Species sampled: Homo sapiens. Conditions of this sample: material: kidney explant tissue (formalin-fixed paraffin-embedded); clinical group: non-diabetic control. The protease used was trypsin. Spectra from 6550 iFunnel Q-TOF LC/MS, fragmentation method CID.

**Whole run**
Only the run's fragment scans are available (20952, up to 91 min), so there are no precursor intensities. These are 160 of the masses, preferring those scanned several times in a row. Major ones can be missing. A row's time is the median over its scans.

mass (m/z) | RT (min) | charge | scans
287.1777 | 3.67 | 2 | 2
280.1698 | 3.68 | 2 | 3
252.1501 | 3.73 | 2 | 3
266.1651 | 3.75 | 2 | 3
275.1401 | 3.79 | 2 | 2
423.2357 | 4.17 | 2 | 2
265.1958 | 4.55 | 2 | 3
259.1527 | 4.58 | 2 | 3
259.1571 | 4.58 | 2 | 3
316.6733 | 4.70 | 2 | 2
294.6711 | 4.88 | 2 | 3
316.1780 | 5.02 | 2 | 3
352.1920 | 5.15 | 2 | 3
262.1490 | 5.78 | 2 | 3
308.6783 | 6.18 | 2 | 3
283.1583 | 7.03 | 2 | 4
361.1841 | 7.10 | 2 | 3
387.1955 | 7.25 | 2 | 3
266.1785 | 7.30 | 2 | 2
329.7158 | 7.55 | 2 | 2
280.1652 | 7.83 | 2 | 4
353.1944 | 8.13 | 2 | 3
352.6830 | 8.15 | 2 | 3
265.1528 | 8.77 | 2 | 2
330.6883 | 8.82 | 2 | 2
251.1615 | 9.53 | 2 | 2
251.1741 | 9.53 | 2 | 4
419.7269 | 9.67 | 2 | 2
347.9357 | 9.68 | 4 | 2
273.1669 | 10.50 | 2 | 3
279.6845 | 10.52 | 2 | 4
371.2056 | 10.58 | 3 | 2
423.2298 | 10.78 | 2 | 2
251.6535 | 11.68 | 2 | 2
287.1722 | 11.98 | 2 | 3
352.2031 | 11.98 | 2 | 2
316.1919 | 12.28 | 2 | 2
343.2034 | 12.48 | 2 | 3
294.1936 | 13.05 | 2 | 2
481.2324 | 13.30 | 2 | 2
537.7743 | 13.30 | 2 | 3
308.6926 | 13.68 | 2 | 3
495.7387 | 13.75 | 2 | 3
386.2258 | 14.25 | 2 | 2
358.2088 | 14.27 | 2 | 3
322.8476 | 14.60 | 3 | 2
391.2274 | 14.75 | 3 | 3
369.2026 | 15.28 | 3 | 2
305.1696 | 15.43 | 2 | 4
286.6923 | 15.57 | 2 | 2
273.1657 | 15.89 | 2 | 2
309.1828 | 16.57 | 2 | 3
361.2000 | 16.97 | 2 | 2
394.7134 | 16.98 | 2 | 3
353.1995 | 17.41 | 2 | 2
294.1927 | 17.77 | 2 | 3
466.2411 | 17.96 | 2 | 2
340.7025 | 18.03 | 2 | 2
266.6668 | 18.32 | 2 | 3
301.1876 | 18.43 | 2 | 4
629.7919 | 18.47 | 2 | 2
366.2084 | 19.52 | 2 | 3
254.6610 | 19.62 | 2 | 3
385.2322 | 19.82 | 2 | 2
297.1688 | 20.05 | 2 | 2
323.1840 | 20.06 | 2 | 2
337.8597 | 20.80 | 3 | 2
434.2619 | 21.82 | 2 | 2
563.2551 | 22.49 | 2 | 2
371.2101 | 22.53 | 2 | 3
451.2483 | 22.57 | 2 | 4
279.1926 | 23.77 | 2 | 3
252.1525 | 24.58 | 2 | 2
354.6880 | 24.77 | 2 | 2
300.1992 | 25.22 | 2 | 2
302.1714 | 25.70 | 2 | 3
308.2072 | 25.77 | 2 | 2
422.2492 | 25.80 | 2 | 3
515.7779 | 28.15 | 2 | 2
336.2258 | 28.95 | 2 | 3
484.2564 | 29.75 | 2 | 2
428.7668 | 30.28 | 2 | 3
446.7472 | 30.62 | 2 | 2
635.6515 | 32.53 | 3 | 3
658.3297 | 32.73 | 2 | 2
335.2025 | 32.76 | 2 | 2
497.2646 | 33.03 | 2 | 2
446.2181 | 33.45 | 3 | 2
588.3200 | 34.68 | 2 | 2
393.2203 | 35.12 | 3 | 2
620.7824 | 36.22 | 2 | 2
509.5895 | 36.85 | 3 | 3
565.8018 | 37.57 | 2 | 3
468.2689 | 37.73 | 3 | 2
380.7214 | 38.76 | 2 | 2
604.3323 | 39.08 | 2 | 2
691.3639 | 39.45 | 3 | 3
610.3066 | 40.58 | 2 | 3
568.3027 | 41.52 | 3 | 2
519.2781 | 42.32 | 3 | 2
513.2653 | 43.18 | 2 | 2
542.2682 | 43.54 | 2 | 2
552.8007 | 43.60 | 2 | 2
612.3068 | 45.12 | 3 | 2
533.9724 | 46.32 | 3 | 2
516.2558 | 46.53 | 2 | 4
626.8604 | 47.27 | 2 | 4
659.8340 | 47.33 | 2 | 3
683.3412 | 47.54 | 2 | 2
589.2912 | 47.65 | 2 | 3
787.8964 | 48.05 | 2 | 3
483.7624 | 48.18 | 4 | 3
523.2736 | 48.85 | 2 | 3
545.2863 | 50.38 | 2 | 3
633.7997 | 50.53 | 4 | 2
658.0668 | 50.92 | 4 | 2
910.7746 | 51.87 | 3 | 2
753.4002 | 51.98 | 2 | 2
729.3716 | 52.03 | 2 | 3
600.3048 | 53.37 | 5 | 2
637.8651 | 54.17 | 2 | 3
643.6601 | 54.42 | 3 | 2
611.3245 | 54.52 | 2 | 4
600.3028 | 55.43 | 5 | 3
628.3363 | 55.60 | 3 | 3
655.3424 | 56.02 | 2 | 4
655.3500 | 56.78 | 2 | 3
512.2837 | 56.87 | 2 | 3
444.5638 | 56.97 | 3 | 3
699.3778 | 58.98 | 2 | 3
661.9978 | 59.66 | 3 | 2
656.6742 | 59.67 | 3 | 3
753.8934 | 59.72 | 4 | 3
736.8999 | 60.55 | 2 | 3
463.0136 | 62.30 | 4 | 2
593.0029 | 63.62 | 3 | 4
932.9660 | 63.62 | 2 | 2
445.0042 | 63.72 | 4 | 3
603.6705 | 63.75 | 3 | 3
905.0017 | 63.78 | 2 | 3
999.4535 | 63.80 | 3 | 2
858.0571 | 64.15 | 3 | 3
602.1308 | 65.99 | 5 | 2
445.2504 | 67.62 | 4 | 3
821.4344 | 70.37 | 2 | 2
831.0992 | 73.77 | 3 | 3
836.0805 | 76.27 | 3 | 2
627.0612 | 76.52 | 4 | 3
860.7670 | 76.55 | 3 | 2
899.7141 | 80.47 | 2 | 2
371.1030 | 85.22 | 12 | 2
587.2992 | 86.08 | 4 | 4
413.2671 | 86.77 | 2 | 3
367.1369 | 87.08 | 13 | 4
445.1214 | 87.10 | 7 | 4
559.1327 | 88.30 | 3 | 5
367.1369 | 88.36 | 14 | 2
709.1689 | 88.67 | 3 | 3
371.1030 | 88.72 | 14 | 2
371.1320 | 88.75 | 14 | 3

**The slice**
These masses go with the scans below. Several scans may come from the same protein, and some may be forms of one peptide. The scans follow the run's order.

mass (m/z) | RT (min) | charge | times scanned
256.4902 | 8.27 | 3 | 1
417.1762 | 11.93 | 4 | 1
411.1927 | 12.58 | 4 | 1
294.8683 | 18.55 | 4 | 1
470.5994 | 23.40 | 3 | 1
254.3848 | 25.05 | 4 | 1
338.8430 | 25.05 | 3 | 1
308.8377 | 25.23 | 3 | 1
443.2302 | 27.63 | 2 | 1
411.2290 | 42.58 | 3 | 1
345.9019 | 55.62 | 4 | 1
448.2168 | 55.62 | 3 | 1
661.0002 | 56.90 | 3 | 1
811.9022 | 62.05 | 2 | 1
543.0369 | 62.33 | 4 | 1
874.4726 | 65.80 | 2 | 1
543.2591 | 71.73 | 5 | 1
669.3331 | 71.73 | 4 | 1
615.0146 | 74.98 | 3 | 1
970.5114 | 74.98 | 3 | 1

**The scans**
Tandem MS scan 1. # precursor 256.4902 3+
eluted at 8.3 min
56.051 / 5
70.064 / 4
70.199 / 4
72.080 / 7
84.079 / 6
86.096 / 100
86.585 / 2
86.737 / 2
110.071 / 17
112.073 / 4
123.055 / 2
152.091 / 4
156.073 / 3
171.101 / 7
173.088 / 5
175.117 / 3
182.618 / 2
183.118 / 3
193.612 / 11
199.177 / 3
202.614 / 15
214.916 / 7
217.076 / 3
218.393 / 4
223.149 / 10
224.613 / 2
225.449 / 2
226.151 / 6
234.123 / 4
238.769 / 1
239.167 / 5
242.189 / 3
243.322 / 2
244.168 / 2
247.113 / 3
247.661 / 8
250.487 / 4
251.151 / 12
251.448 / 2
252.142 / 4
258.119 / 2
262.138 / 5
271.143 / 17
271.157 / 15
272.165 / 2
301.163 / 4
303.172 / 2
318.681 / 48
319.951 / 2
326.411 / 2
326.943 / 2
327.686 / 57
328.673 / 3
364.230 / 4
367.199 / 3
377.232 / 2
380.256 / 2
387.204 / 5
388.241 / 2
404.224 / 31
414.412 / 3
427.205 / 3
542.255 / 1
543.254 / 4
Ions assigned: 175.117 = y1 +R; 303.172 = y3 +AG; 152.091 = y3^2; 404.224 = y4 +T; 202.614 = y4^2; 271.143 = y5^2 +H; 327.686 = y6^2 +L; 364.230 = b3 +LLH; 182.618 = b3^2; 193.612 = y4-H2O^2; 262.138 = y5-H2O^2; 318.681 = y6-H2O^2; 199.177 = a2; 250.487 = prec-H2O^3; 86.096 = imm L/I; 110.071 = imm H
Rank 1: LLHTAGR
Reliability: 0.70
Alternative assignments: something unlisted, probability 0.30
From: Probable D-lactate dehydrogenase, mitochondrial (LDHD, Q86WU2) (or a close relative), if the peptide is right

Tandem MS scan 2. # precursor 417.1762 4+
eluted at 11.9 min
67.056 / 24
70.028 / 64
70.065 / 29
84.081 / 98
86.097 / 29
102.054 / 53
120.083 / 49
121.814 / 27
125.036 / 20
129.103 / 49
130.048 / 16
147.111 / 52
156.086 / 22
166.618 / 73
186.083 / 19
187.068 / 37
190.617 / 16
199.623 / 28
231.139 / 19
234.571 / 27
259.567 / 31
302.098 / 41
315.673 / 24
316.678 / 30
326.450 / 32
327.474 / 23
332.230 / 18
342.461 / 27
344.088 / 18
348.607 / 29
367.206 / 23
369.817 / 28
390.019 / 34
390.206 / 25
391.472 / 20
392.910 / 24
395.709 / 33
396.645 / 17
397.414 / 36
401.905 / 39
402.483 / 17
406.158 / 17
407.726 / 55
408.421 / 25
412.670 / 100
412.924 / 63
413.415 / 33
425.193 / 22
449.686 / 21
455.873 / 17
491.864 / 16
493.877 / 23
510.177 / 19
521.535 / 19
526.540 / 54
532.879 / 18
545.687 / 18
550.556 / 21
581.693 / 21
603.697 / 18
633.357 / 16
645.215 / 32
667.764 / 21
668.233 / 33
Ions assigned: no ion series assigned
Rank 1: no peptide assigned

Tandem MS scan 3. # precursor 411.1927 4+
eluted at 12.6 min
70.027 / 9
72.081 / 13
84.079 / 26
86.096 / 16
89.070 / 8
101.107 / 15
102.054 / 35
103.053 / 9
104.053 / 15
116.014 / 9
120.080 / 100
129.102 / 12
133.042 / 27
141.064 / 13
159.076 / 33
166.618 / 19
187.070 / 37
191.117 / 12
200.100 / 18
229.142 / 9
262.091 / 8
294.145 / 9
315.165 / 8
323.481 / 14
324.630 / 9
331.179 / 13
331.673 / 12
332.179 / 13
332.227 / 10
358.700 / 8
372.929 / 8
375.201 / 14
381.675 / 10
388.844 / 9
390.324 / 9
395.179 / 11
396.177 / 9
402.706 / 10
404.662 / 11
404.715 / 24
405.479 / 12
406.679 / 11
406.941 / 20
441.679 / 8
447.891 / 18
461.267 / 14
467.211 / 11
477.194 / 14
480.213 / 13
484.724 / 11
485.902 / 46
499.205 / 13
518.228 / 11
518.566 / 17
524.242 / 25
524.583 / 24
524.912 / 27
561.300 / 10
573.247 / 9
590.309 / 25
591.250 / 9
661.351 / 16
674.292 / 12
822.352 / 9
Ions assigned: no ion series assigned
Rank 1: no reliable match

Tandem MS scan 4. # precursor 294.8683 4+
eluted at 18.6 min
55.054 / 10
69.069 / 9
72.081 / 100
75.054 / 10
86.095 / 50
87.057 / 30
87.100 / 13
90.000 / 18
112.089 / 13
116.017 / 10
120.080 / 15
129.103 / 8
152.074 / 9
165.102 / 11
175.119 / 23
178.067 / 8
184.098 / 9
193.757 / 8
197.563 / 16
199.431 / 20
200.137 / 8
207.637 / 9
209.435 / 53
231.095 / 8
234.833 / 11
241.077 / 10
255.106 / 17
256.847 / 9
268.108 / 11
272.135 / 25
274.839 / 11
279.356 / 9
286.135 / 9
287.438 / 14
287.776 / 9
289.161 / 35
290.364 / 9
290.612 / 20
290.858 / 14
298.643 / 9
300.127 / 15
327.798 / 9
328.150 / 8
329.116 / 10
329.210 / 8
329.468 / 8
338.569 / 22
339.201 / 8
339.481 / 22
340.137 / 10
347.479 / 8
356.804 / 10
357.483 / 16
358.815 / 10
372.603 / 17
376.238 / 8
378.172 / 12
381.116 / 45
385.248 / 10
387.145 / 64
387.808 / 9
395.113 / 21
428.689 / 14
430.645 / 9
Ions assigned: no ion series assigned
Rank 1: unassigned

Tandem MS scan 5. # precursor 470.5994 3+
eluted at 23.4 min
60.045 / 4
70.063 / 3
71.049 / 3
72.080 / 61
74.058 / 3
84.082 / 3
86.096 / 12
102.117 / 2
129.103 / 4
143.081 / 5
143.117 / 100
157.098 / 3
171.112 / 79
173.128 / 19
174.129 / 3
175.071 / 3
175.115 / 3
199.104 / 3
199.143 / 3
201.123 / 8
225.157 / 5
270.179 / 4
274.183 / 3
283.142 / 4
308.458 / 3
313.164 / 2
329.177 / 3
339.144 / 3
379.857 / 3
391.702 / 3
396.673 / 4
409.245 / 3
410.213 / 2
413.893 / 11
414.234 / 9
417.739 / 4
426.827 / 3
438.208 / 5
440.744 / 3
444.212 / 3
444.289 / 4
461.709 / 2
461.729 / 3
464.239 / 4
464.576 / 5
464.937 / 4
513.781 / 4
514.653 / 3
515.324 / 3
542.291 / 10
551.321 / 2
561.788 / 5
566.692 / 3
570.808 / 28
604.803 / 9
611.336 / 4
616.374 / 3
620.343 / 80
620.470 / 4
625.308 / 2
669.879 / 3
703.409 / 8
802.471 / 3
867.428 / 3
Ions assigned: 175.115 = y1 +R; 274.183 = y2 +V; 444.289 = y4 +AV; 515.324 = y5 +A; 616.374 = y6 +T; 703.409 = y7 +S; 802.471 = y8 +V; 513.781 = y10^2 +SH; 542.291 = y11^2 +G; 570.808 = y12^2 +G; 620.343 = y13^2 +V; 413.893 = y13^3; 669.879 = y14^2 +V; 171.112 = b2 +AV; 270.179 = b3 +V; 561.788 = y12-H2O^2; 611.336 = y13-H2O^2; 143.117 = a2; 129.103 = int. VG-CO; 143.081 = int. AA; 157.098 = int. VG; 199.143 = int. VV; 60.045 = imm S; 72.080 = imm V; 74.058 = imm T
Rank 1: AVVGGSHVSTAAVVR
Reliability: 0.99
From: Probable D-lactate dehydrogenase, mitochondrial (LDHD, Q86WU2)

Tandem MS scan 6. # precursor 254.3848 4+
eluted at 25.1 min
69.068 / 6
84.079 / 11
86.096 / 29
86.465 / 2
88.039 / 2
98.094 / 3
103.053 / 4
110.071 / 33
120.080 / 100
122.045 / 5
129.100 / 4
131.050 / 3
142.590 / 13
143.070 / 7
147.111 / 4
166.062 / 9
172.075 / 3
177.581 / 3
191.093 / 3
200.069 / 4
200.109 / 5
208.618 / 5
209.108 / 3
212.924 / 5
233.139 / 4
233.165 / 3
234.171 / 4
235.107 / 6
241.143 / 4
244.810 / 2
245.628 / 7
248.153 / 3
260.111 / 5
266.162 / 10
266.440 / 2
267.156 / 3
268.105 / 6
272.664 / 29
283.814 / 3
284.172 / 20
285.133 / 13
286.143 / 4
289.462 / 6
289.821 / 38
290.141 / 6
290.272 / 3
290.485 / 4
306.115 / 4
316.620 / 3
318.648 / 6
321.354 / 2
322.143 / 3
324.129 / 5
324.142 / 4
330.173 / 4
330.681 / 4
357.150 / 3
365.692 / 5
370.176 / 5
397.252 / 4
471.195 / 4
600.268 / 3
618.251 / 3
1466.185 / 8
Ions assigned: 147.111 = y1 +K; 284.172 = y2 +H; 142.590 = y2^2; 397.252 = y3 +I; 272.664 = y4^2 +F; 330.173 = y5^2 +D; 365.692 = y6^2 +A; 289.821 = y7^3 +H; 285.133 = b2 +FH; 143.070 = b2^2; 471.195 = b4 +AD; 290.141 = b7^3 +FIH; 129.100 = y1-H2O; 266.162 = y2-H2O; 600.268 = b5-H2O; 324.129 = int. HAD; 84.079 = imm K-NH3; 86.096 = imm L/I; 88.039 = imm D; 110.071 = imm H; 120.080 = imm F
Rank 1: FHADFIHK
Reliability: 0.99
From: Serine hydrolase BPHL (BPHL, Q86WA6)

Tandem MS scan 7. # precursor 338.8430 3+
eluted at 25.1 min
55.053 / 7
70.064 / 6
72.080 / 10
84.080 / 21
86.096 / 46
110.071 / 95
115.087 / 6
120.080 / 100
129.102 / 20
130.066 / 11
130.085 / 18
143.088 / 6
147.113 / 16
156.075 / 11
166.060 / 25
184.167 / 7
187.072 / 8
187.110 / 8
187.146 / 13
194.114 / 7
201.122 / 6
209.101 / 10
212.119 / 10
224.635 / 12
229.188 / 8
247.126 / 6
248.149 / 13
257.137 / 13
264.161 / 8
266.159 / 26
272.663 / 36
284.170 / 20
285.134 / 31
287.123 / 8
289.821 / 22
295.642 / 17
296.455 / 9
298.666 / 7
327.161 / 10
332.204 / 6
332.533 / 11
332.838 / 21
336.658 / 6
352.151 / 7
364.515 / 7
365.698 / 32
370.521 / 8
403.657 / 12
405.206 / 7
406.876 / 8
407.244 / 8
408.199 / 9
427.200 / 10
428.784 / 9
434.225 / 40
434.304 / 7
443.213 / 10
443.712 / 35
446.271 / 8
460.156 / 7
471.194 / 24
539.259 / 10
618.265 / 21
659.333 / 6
Same neutral mass as scan 6, in a different charge state and at about the same time. Recurring here: that scan's b2, b4, y1, y2, y4^2, y6^2 and y7^3.
Ions assigned: 147.113 = y1 +K; 284.170 = y2 +H; 272.663 = y4^2 +FI; 365.698 = y6^2 +AD; 434.225 = y7^2 +H; 289.821 = y7^3; 285.134 = b2 +FH; 471.194 = b4 +AD; 618.265 = b5 +F; 129.102 = y1-H2O; 130.085 = y1-NH3; 266.159 = y2-H2O; 257.137 = a2; 332.838 = prec-H2O^3; 187.072 = int. AD; 209.101 = int. HA; 84.080 = imm K-NH3; 86.096 = imm L/I; 110.071 = imm H; 120.080 = imm F
Rank 1: FHADFIHK
Reliability: 0.99
From: Serine hydrolase BPHL (BPHL, Q86WA6)

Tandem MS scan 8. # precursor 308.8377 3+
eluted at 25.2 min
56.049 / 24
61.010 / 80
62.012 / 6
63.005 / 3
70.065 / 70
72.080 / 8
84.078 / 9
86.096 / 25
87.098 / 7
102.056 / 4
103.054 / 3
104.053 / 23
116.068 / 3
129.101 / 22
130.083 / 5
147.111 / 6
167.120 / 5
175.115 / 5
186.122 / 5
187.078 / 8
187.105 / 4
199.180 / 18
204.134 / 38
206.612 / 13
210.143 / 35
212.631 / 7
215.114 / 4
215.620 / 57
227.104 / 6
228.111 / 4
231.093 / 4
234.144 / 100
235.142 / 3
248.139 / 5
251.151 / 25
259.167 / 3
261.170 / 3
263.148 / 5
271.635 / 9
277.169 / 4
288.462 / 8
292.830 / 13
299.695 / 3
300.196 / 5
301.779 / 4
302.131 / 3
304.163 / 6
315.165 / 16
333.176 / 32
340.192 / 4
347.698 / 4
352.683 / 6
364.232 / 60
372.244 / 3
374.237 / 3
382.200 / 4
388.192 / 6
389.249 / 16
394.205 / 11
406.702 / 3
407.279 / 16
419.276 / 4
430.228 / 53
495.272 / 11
Ions assigned: 147.111 = y1 +K; 204.134 = y2 +G; 333.176 = y3 +E; 430.228 = y4 +P; 215.620 = y4^2; 251.151 = b2 +LH; 364.232 = b3 +L; 495.272 = b4 +M; 248.139 = b4^2; 129.101 = y1-H2O; 186.122 = y2-H2O; 187.105 = y2-NH3; 315.165 = y3-H2O; 206.612 = y4-H2O^2; 70.065 = imm P; 86.096 = imm L/I; 102.056 = imm E; 104.053 = imm M
Rank 1: LHLMPEGK
Reliability: 0.99
From: Serine hydrolase BPHL (BPHL, Q86WA6)

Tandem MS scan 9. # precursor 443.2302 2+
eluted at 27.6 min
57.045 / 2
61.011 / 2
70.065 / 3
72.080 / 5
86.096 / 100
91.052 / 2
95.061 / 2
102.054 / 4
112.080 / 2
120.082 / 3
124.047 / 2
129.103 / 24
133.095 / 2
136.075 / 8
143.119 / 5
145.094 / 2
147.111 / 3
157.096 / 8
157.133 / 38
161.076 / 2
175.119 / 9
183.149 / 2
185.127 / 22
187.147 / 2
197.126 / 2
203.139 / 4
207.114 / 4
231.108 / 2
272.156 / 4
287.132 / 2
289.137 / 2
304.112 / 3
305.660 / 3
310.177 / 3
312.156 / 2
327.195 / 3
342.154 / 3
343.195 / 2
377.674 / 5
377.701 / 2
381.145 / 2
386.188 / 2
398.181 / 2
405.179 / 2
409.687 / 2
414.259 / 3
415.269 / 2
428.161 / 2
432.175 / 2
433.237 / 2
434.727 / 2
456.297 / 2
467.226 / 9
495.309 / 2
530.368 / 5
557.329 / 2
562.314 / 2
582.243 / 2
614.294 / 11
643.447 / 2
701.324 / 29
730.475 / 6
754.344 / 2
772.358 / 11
Ions assigned: no ion series assigned
Rank 1: unassigned

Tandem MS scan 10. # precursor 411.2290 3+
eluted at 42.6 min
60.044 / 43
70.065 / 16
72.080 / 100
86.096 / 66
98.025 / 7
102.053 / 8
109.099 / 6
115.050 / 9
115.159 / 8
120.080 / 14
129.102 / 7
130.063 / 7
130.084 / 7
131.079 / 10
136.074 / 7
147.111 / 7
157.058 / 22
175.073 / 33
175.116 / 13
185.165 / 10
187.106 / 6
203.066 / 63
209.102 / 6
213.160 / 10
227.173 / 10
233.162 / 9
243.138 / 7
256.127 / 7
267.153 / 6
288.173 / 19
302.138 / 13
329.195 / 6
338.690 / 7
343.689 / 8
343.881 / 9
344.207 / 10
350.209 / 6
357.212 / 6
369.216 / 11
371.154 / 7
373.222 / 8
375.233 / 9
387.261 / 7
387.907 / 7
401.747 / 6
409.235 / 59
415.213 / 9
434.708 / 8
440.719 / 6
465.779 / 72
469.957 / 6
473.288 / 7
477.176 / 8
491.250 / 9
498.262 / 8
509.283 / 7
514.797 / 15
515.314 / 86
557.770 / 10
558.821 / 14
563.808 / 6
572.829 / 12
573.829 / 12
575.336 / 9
Ions assigned: 175.116 = y1 +R; 575.336 = y4 +PFR; 288.173 = y4^2; 409.235 = y6^2 +LE; 465.779 = y7^2 +L; 515.314 = y8^2 +V; 572.829 = y9^2 +D; 203.066 = b2 +SD; 302.138 = b3 +V; 415.213 = b4 +L; 343.689 = y5-H2O^2; 60.044 = a1; 175.073 = a2; 185.165 = int. VL-CO; 213.160 = int. VL; 227.173 = int. LL; 70.065 = imm P; 72.080 = imm V; 86.096 = imm L/I; 120.080 = imm F
Rank 1: SDVLLEPFRR
Reliability: 0.99
From: Alpha-methylacyl-CoA racemase (AMACR, Q9UHK6)

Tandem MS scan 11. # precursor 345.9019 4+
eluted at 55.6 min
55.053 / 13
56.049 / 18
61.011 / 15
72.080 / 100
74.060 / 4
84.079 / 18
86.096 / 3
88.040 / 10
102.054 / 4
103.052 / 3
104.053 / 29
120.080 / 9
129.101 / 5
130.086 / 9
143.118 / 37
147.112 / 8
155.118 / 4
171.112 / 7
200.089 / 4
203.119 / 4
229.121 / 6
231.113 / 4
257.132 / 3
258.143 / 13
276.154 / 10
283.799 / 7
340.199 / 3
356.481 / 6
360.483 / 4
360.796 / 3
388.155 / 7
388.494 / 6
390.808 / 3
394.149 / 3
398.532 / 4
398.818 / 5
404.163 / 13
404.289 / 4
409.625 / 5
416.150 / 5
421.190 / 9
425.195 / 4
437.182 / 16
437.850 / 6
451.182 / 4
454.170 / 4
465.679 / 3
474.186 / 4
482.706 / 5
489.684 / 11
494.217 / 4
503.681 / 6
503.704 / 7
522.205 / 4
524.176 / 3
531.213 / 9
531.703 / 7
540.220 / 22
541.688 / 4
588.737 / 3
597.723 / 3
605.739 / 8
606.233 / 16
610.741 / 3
Ions assigned: 147.112 = y1 +K; 74.060 = y1^2; 276.154 = y2 +E; 482.706 = y8^2; 540.220 = y9^2 +D; 605.739 = y10^2 +M; 171.112 = b2 +AV; 129.101 = y1-H2O; 130.086 = y1-NH3; 258.143 = y2-H2O; 531.213 = y9-H2O^2; 531.703 = y9-NH3^2; 143.118 = a2; 203.119 = int. VM-CO; 231.113 = int. VM; 72.080 = imm V; 84.079 = imm K-NH3; 88.040 = imm D; 102.054 = imm E; 104.053 = imm M; 120.080 = imm F
Rank 1: AVMDDFAAFVEK with a calcium ion in place of two protons (+37.947 Da); the site is not settled
Reliability: 0.35
Alternative assignments: something unlisted, probability 0.65
From: Albumin (ALB, P02768), if the peptide is right

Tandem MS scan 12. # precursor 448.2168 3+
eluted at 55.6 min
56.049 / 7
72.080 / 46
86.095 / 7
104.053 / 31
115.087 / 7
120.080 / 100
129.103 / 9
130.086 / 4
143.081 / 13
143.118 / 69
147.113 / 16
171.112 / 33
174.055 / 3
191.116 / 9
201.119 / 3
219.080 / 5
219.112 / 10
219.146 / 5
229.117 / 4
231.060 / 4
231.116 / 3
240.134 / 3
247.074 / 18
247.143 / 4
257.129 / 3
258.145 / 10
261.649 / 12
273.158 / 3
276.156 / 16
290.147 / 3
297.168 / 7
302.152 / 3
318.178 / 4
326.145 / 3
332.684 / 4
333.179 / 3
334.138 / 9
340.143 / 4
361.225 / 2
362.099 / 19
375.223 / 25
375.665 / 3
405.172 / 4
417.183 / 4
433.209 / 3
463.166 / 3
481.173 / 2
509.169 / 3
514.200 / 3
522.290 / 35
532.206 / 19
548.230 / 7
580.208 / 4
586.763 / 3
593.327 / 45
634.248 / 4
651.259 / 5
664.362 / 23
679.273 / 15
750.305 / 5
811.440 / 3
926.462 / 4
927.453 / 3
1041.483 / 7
Ions assigned: 147.113 = y1 +K; 276.156 = y2 +E; 375.223 = y3 +V; 522.290 = y4 +F; 261.649 = y4^2; 593.327 = y5 +A; 297.168 = y5^2; 664.362 = y6 +A; 332.684 = y6^2; 811.440 = y7 +F; 926.462 = y8 +D; 1041.483 = y9 +D; 586.763 = y10^2 +M; 171.112 = b2 +AV; 302.152 = b3 +M; 417.183 = b4 +D; 532.206 = b5 +D; 679.273 = b6 +F; 750.305 = b7 +A; 129.103 = y1-H2O; 130.086 = y1-NH3; 258.145 = y2-H2O; 514.200 = b5-H2O; 143.118 = a2; 115.087 = int. AA-CO; 143.081 = int. AA; 191.116 = int. FA-CO; 219.080 = int. MD-CO; 219.112 = int. FA; 229.117 = int. VE; 231.060 = int. DD; 231.116 = int. VM; 247.074 = int. MD; 247.143 = int. FV; 290.147 = int. FAA; 318.178 = int. AFV; 334.138 = int. DFA; 362.099 = int. MDD; 405.172 = int. DFAA; 509.169 = int. MDDF; 72.080 = imm V; 104.053 = imm M; 120.080 = imm F
Rank 1: AVMDDFAAFVEK
Reliability: 0.99
From: Albumin (ALB, P02768)

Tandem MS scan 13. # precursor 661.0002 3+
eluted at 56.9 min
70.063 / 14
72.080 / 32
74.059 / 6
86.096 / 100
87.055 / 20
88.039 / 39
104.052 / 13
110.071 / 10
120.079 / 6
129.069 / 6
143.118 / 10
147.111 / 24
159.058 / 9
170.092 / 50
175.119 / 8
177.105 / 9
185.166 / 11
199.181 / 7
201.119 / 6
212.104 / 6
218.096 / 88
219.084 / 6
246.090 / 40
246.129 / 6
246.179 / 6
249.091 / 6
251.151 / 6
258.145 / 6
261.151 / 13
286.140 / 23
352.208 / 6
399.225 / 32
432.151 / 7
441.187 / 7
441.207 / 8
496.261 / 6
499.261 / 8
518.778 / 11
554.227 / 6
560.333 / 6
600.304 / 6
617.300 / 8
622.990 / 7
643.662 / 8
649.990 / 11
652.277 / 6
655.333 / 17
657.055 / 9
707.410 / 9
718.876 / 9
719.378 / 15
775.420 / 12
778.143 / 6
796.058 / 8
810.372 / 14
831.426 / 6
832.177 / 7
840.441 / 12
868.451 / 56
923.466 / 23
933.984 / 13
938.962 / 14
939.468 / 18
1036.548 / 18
Ions assigned: 147.111 = y1 +K; 74.059 = y1^2; 246.179 = y2 +V; 560.333 = y5 +TNV; 707.410 = y6 +F; 718.876 = y13^2; 775.420 = y14^2 +I; 868.451 = y16^2 +GE; 933.984 = y17^2 +M; 246.090 = b2 +NM; 432.151 = b4 +GE; 831.426 = y15-NH3^2; 810.372 = b15-NH3^2; 87.055 = a1; 218.096 = a2; 655.333 = prec-NH3^3; 72.080 = imm V; 86.096 = imm L/I; 88.039 = imm D; 104.052 = imm M; 120.079 = imm F; 719.378 = y13^2 isotope
Rank 1: NMGEILK[Methyl]AAGC[Carbamidomethyl]DFTNVVK
Reliability: 0.30
Alternative assignments: NMGEILKAAGC[Carbamidomethyl]D[Methyl]FTNVVK, probability 0.05; something unlisted, probability 0.65
From: 2-iminobutanoate/2-iminopropanoate deaminase (RIDA, P52758), if the peptide is right

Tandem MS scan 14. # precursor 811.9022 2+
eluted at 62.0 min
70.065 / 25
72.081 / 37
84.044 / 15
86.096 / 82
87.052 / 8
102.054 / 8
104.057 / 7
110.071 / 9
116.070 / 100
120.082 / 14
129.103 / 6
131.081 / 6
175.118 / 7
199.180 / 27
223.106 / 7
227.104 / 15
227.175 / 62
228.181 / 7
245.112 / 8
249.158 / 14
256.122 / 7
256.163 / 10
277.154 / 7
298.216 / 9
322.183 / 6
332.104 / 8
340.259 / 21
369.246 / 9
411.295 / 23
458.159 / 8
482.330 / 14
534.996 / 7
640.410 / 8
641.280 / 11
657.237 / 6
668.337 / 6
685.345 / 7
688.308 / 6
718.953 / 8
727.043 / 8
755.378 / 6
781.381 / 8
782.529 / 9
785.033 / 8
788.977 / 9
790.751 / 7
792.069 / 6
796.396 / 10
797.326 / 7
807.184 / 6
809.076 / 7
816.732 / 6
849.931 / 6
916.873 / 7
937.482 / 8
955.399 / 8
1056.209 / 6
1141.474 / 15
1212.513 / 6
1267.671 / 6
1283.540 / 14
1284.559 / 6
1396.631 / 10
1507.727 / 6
Ions assigned: 116.070 = y1 +P; 245.112 = y2 +E; 657.237 = y6; 955.399 = y9 +GQL; 1141.474 = y10 +W; 1212.513 = y11 +A; 1283.540 = y12 +A; 1396.631 = y13 +I; 227.175 = b2 +LI; 340.259 = b3 +I; 411.295 = b4 +A; 482.330 = b5 +A; 1507.727 = b14; 227.104 = y2-H2O; 199.180 = a2; 256.163 = int. IAA; 369.246 = int. IIAA; 70.065 = imm P; 84.044 = imm E-H2O; 86.096 = imm L/I; 102.054 = imm E
Rank 1: LIIAAWGQLTSSDEP + a sodium ion in place of a proton (+21.982 Da) (site open)
Reliability: 0.90
From: Tubulointerstitial nephritis antigen (TINAG, Q9UJW2)

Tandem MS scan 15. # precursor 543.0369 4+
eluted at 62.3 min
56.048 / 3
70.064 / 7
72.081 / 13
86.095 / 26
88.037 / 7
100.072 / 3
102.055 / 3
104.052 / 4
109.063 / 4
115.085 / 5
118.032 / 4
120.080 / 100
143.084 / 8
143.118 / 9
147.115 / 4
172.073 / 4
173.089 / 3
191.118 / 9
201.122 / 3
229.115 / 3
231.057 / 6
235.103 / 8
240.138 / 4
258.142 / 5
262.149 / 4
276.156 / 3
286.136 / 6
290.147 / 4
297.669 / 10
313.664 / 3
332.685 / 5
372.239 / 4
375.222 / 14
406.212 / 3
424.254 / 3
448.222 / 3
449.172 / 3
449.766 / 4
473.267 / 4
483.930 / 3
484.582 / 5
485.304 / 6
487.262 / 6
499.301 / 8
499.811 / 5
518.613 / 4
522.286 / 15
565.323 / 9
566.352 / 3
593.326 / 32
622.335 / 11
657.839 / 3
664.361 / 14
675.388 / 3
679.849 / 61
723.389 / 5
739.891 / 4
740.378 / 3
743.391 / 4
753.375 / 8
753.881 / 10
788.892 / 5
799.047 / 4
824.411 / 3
Compared with scan 12, this peptide measures about 826.49 Da heavier. Recurring here: scan 12's y1, y2, y3, y4, y5, y6 and y6^2.
Ions assigned: 147.115 = y1 +K; 276.156 = y2 +E; 375.222 = y3 +V; 522.286 = y4 +F; 593.326 = y5 +A; 664.361 = y6 +A; 332.685 = y6^2; 406.212 = y7^2 +F; 173.089 = b2 +AT; 449.766 = b8^2; 499.301 = b9^2 +V; 622.335 = b11^2 +MD; 679.849 = b12^2 +D; 753.375 = b13^2 +F; 788.892 = b14^2 +A; 824.411 = b15^2 +A; 258.142 = y2-H2O; 201.122 = int. VE-CO; 229.115 = int. VE; 290.147 = int. FAA; 72.081 = imm V; 86.095 = imm L/I; 88.037 = imm D; 102.055 = imm E; 104.052 = imm M; 120.080 = imm F; 753.881 = b13^2 isotope
Rank 1: ATK[Methyl]EQLK[Methyl]AVMDDFAAFVEK
Reliability: 0.60
Alternative assignments: ATK[Methyl]E[Methyl]QLKAVMDDFAAFVEK, probability 0.15; ATKE[Methyl]QLK[Methyl]AVMDDFAAFVEK, probability 0.10; something unlisted, probability 0.15
From: Albumin (ALB, P02768)

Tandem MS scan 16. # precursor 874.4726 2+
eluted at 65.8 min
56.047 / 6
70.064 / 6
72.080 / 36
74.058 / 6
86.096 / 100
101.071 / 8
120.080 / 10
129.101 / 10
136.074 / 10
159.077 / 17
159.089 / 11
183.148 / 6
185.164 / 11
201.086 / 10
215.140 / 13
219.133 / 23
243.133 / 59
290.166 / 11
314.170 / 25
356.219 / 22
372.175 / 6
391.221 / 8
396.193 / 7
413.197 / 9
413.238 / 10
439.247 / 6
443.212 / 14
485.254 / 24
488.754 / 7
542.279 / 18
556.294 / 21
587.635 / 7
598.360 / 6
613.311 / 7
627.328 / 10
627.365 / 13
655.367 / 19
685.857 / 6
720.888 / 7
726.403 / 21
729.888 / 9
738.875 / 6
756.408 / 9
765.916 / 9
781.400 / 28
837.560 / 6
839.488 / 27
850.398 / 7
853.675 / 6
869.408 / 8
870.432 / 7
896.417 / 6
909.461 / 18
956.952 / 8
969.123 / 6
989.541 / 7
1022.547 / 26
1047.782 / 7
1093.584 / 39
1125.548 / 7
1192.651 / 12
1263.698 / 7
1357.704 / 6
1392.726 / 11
Ions assigned: no ion series assigned
Rank 1: no peptide assigned

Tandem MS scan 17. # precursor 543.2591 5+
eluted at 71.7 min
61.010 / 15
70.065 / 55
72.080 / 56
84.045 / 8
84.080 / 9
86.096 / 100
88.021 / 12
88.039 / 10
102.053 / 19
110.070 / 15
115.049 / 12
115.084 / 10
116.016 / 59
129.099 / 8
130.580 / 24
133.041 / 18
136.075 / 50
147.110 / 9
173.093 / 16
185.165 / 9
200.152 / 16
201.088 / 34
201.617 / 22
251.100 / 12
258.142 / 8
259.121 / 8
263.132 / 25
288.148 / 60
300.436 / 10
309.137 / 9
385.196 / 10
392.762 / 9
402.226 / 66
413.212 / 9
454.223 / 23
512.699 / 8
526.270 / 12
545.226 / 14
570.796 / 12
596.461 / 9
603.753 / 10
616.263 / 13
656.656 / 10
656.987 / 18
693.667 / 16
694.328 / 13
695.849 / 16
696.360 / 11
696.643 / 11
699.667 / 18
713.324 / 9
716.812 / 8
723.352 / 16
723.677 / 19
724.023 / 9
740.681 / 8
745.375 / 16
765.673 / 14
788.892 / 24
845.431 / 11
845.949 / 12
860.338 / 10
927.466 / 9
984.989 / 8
Ions assigned: no ion series assigned
Rank 1: not identified

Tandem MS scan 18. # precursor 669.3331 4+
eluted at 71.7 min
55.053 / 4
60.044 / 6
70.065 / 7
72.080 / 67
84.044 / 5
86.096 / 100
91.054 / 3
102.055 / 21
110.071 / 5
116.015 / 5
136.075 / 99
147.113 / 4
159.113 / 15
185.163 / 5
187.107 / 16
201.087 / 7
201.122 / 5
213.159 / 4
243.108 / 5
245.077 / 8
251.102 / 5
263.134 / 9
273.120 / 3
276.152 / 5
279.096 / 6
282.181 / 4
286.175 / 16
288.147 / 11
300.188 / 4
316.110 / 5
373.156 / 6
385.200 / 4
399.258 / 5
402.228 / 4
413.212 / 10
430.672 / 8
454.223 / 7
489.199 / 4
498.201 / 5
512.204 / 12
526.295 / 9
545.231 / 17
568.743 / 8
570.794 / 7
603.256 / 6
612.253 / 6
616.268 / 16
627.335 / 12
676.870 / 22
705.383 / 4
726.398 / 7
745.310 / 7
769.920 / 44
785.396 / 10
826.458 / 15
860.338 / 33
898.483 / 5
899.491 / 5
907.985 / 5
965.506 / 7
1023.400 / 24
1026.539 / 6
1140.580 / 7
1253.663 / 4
Ions assigned: 147.113 = y1 +K; 276.152 = y2 +E; 413.212 = y3 +H; 526.295 = y4 +L; 785.396 = y6 +C[Carbamidomethyl]V; 898.483 = y7 +L; 1026.539 = y8 +Q; 1140.580 = y9 +N; 570.794 = y9^2; 1253.663 = y10 +L; 627.335 = y10^2; 676.870 = y11^2 +V; 726.398 = y12^2 +V; 769.920 = y13^2 +S; 826.458 = y14^2 +L; 907.985 = y15^2 +Y; 965.506 = y16^2 +D; 288.147 = b2 +RM; 385.200 = b3 +P; 545.231 = b4 +C[Carbamidomethyl]; 273.120 = b4^2; 616.268 = b5 +A; 745.310 = b6 +E; 373.156 = b6^2; 860.338 = b7 +D; 430.672 = b7^2; 1023.400 = b8 +Y; 512.204 = b8^2; 568.743 = b9^2 +L; 612.253 = b10^2 +S; 899.491 = y15-NH3^2; 603.256 = b10-H2O^2; 159.113 = int. SV-CO; 185.163 = int. VL-CO; 187.107 = int. SV; 201.087 = int. AE; 201.122 = int. LS; 213.159 = int. VL; 243.108 = int. NQ; 245.077 = int. ED; 251.102 = int. DY-CO; 279.096 = int. DY; 286.175 = int. SVV; 399.258 = int. LSVV; 60.044 = imm S; 70.065 = imm P; 72.080 = imm V; 84.044 = imm E-H2O; 86.096 = imm L/I; 102.055 = imm E; 110.071 = imm H; 136.075 = imm Y
Rank 1: RMPC[Carbamidomethyl]AEDYLSVVLNQLC[Carbamidomethyl]VLHEK
Reliability: 0.99
From: Albumin (ALB, P02768)

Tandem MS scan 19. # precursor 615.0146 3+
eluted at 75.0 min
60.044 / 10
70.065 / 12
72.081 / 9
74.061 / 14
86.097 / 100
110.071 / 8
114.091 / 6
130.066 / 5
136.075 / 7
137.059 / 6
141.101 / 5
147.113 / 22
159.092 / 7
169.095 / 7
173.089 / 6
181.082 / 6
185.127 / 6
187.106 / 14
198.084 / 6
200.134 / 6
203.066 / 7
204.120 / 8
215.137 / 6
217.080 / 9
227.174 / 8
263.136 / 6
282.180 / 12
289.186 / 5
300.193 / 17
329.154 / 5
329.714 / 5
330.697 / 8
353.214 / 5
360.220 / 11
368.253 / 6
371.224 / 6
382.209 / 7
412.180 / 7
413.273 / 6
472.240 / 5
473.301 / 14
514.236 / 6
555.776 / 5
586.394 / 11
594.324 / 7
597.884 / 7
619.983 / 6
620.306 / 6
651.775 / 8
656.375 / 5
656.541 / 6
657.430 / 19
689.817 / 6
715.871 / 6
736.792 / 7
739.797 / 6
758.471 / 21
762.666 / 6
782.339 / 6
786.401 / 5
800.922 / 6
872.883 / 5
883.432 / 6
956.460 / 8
Ions assigned: 147.113 = y1 +K; 74.061 = y1^2; 289.186 = y3 +AA; 360.220 = y4 +A; 473.301 = y5 +I; 586.394 = y6 +L; 657.430 = y7 +A; 758.471 = y8 +T; 594.324 = y13^2; 187.106 = b2 +VS; 300.193 = b3 +L; 413.273 = b4 +L; 656.375 = b6 +GW; 371.224 = y8-NH3^2; 169.095 = b2-H2O; 282.180 = b3-H2O; 185.127 = int. AL; 203.066 = int. SD; 215.137 = int. IT; 227.174 = int. LL; 60.044 = imm S; 72.081 = imm V; 86.097 = imm L/I; 159.092 = imm W
Rank 1: VSLLGWSDGGITALIAAAK
Reliability: 0.99
From: Serine hydrolase BPHL (BPHL, Q86WA6)

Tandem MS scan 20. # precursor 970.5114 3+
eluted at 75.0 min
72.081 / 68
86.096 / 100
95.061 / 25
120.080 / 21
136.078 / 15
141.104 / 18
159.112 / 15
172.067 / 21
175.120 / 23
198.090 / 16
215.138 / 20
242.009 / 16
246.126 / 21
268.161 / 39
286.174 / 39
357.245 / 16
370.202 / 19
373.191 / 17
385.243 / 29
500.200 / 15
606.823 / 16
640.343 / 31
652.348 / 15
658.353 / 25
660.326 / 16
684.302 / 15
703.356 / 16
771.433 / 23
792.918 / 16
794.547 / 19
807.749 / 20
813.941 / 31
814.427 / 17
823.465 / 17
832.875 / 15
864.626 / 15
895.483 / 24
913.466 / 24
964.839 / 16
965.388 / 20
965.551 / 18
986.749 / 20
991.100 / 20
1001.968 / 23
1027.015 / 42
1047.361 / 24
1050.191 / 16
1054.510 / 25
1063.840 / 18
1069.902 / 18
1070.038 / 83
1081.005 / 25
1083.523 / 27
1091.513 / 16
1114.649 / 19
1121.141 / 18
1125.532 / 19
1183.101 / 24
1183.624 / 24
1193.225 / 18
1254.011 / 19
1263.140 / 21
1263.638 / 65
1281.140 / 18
Ions assigned: 703.356 = y7; 813.941 = y16^2; 895.483 = y17^2 +Y; 1070.038 = y20^2 +SDF; 1183.101 = y22^2 +LI; 1263.140 = y23^2 +C[Carbamidomethyl]; 286.174 = b3 +ATL; 385.243 = b4 +V; 658.353 = b6 +C[Carbamidomethyl]L; 771.433 = b7 +I; 1183.624 = y11-H2O; 268.161 = b3-H2O; 640.343 = b6-H2O; 357.245 = a4; 964.839 = prec-NH3^3; 373.191 = int. LVC[Carbamidomethyl]; 72.081 = imm V; 86.096 = imm L/I; 120.080 = imm F; 136.078 = imm Y
Rank 1: ATLVC[Carbamidomethyl]LISDFYPGAVTVAWK[Methyl]ADSSPVK
Reliability: 0.30
Alternative assignments: something unlisted, probability 0.70
From: Immunoglobulin lambda constant 2 (IGLC2, P0DOY2) (or a close relative), if the peptide is right

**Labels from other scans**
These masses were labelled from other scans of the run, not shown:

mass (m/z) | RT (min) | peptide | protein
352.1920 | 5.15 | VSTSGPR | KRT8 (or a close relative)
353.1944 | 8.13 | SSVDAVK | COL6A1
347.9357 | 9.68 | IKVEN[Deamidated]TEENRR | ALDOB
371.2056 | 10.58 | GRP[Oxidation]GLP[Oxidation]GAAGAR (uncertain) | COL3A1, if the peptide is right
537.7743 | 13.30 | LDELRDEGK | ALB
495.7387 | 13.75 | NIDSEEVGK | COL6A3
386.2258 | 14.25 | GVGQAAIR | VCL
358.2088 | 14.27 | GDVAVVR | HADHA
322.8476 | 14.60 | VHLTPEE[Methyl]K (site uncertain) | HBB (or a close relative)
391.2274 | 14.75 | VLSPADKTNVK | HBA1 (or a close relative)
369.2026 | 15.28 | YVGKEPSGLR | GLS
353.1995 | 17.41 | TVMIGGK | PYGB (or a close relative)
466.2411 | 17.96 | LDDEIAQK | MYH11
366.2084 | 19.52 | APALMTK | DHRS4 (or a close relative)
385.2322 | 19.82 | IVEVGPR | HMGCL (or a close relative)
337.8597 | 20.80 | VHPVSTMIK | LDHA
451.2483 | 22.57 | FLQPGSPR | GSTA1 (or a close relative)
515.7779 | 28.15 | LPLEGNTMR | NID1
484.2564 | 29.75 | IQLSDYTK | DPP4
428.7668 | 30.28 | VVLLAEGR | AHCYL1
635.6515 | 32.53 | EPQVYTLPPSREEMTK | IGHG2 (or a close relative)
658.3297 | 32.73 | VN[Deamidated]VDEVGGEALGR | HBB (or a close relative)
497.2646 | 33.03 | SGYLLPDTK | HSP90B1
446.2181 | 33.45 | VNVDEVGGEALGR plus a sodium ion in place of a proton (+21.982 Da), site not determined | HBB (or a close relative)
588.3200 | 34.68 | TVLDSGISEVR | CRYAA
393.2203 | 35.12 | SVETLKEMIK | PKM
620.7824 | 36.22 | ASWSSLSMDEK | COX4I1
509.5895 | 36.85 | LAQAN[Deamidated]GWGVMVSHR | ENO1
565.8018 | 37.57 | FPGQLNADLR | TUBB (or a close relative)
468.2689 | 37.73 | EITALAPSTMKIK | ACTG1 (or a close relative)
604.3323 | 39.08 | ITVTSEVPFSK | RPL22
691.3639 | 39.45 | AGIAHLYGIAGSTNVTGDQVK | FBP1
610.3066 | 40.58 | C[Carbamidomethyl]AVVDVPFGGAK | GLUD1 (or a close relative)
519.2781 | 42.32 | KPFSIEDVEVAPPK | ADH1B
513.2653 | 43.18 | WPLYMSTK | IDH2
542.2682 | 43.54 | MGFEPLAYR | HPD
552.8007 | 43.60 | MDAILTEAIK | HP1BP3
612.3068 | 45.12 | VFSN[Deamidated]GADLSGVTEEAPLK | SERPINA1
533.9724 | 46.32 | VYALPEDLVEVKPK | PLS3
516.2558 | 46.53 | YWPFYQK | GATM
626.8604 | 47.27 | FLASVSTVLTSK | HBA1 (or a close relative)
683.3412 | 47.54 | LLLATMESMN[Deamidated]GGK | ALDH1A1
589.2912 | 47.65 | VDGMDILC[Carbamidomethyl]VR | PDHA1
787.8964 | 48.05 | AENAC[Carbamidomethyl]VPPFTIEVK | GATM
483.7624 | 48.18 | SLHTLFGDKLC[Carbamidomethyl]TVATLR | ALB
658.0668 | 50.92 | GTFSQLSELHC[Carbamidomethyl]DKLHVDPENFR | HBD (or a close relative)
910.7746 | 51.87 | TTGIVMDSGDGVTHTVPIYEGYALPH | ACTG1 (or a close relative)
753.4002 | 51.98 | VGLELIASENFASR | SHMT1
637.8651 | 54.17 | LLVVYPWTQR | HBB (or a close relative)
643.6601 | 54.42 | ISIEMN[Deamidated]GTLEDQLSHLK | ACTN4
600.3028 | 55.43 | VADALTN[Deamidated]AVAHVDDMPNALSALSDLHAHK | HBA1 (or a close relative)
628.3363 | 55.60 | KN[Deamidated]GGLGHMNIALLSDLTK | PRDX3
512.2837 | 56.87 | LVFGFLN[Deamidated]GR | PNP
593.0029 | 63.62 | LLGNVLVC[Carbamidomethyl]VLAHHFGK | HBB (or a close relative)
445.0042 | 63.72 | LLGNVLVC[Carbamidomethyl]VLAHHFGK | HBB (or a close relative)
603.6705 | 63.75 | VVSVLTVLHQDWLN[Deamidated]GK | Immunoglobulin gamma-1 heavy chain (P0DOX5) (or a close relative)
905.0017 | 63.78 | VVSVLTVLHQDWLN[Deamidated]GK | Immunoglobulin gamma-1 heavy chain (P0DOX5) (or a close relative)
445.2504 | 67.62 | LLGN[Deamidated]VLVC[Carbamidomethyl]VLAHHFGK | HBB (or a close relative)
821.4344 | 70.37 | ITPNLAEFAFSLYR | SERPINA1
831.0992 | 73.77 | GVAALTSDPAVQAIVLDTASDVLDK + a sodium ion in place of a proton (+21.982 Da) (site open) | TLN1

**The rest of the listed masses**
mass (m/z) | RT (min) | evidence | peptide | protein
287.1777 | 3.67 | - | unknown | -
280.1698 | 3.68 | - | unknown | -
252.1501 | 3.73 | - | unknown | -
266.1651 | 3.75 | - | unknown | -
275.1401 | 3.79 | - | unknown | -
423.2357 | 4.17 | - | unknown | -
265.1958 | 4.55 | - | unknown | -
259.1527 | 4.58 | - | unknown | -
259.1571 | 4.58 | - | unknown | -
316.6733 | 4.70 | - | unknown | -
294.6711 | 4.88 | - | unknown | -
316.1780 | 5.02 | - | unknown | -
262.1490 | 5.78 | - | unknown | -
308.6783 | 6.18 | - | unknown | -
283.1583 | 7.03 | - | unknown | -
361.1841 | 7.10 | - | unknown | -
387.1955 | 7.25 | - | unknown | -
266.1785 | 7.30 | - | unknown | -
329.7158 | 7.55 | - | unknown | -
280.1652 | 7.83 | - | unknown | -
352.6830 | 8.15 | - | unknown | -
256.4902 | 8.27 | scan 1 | LLHTAGR (uncertain) | LDHD (or a close relative), if the peptide is right
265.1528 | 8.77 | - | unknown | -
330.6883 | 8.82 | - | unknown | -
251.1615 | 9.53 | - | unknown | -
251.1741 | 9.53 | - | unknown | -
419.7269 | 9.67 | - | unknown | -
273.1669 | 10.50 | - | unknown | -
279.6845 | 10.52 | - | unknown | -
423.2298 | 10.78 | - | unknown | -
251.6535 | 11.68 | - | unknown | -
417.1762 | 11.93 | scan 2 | unknown | -
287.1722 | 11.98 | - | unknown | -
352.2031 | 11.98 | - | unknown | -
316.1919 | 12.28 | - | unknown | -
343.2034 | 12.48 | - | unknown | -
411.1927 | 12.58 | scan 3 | unknown | -
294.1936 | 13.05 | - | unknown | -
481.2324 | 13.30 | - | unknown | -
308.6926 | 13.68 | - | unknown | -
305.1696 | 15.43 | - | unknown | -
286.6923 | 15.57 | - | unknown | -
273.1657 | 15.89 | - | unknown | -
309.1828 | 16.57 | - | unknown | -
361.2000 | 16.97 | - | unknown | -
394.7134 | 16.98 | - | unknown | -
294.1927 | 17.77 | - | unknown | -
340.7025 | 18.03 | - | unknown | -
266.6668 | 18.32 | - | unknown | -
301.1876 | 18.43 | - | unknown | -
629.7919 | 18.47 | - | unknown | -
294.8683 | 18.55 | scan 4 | unknown | -
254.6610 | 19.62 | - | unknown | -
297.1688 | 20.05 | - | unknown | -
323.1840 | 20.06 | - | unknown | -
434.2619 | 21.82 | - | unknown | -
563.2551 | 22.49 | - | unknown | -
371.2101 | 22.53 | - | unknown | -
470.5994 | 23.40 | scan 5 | AVVGGSHVSTAAVVR | LDHD
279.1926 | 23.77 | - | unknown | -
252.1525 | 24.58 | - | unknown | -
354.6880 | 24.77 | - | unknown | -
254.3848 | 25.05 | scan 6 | FHADFIHK | BPHL
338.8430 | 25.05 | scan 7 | FHADFIHK | BPHL
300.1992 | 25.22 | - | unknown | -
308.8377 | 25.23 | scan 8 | LHLMPEGK | BPHL
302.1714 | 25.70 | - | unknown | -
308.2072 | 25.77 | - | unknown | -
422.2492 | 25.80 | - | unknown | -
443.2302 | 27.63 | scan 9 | unknown | -
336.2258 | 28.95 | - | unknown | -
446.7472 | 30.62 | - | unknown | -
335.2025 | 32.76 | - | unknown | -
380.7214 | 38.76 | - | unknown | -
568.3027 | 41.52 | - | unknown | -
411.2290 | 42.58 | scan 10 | SDVLLEPFRR | AMACR
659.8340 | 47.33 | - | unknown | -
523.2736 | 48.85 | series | probably an ethoxylated polymer, in a series with steps of C2H4O | -
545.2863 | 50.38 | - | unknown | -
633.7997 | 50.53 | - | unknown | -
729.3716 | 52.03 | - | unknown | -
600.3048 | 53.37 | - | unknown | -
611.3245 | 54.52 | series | probably an ethoxylated polymer, in a series with steps of C2H4O | -
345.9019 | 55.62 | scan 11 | AVMDDFAAFVEK + a calcium ion in place of two protons (+37.947 Da) (site open) (only a guess) | ALB, if the peptide is right
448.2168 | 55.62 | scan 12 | AVMDDFAAFVEK | ALB
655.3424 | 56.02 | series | probably an ethoxylated polymer, in a series with steps of C2H4O | -
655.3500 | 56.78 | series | probably an ethoxylated polymer, in a series with steps of C2H4O | -
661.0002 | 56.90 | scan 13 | NMGEILK[Methyl]AAGC[Carbamidomethyl]DFTNVVK (only a guess) | RIDA, if the peptide is right
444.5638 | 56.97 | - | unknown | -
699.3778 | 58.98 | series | probably an ethoxylated polymer, in a series with steps of C2H4O | -
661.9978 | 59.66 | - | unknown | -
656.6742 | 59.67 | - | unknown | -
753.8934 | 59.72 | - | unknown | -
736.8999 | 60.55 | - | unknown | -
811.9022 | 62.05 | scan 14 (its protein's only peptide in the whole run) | LIIAAWGQLTSSDEP with a sodium ion in place of a proton (+21.982 Da) (unlocalised) | TINAG (rests on one peptide)
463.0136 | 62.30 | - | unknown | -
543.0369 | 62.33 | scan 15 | ATK[Methyl]EQLK[Methyl]AVMDDFAAFVEK (site uncertain) | ALB
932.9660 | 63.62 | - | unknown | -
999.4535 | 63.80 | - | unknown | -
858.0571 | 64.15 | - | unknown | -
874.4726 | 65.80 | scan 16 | unknown | -
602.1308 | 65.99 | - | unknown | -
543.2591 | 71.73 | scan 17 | unknown | -
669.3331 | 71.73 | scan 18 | RMPC[Carbamidomethyl]AEDYLSVVLNQLC[Carbamidomethyl]VLHEK | ALB
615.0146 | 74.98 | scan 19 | VSLLGWSDGGITALIAAAK | BPHL
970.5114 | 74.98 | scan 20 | ATLVC[Carbamidomethyl]LISDFYPGAVTVAWK[Methyl]ADSSPVK (only a guess) | IGLC2 (or a close relative), if the peptide is right
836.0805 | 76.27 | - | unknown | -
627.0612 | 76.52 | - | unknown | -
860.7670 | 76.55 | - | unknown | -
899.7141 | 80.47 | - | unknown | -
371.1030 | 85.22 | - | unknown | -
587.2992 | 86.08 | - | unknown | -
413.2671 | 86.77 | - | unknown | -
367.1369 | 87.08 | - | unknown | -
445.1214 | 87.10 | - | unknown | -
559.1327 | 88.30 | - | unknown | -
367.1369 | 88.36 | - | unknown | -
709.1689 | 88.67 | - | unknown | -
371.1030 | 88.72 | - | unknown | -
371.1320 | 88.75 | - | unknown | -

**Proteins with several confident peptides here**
- Scans 6, 7, 8 and 19: 3 peptides of Serine hydrolase BPHL (BPHL, Q86WA6). These scans cover residues 133-151, 250-257 and 264-271 of its 291 residues.
- Scans 12, 15 and 18: 3 peptides of Albumin (ALB, P02768). These scans cover residues 469-490 and 563-581 of its 609 residues. Scan 11 may belong here too.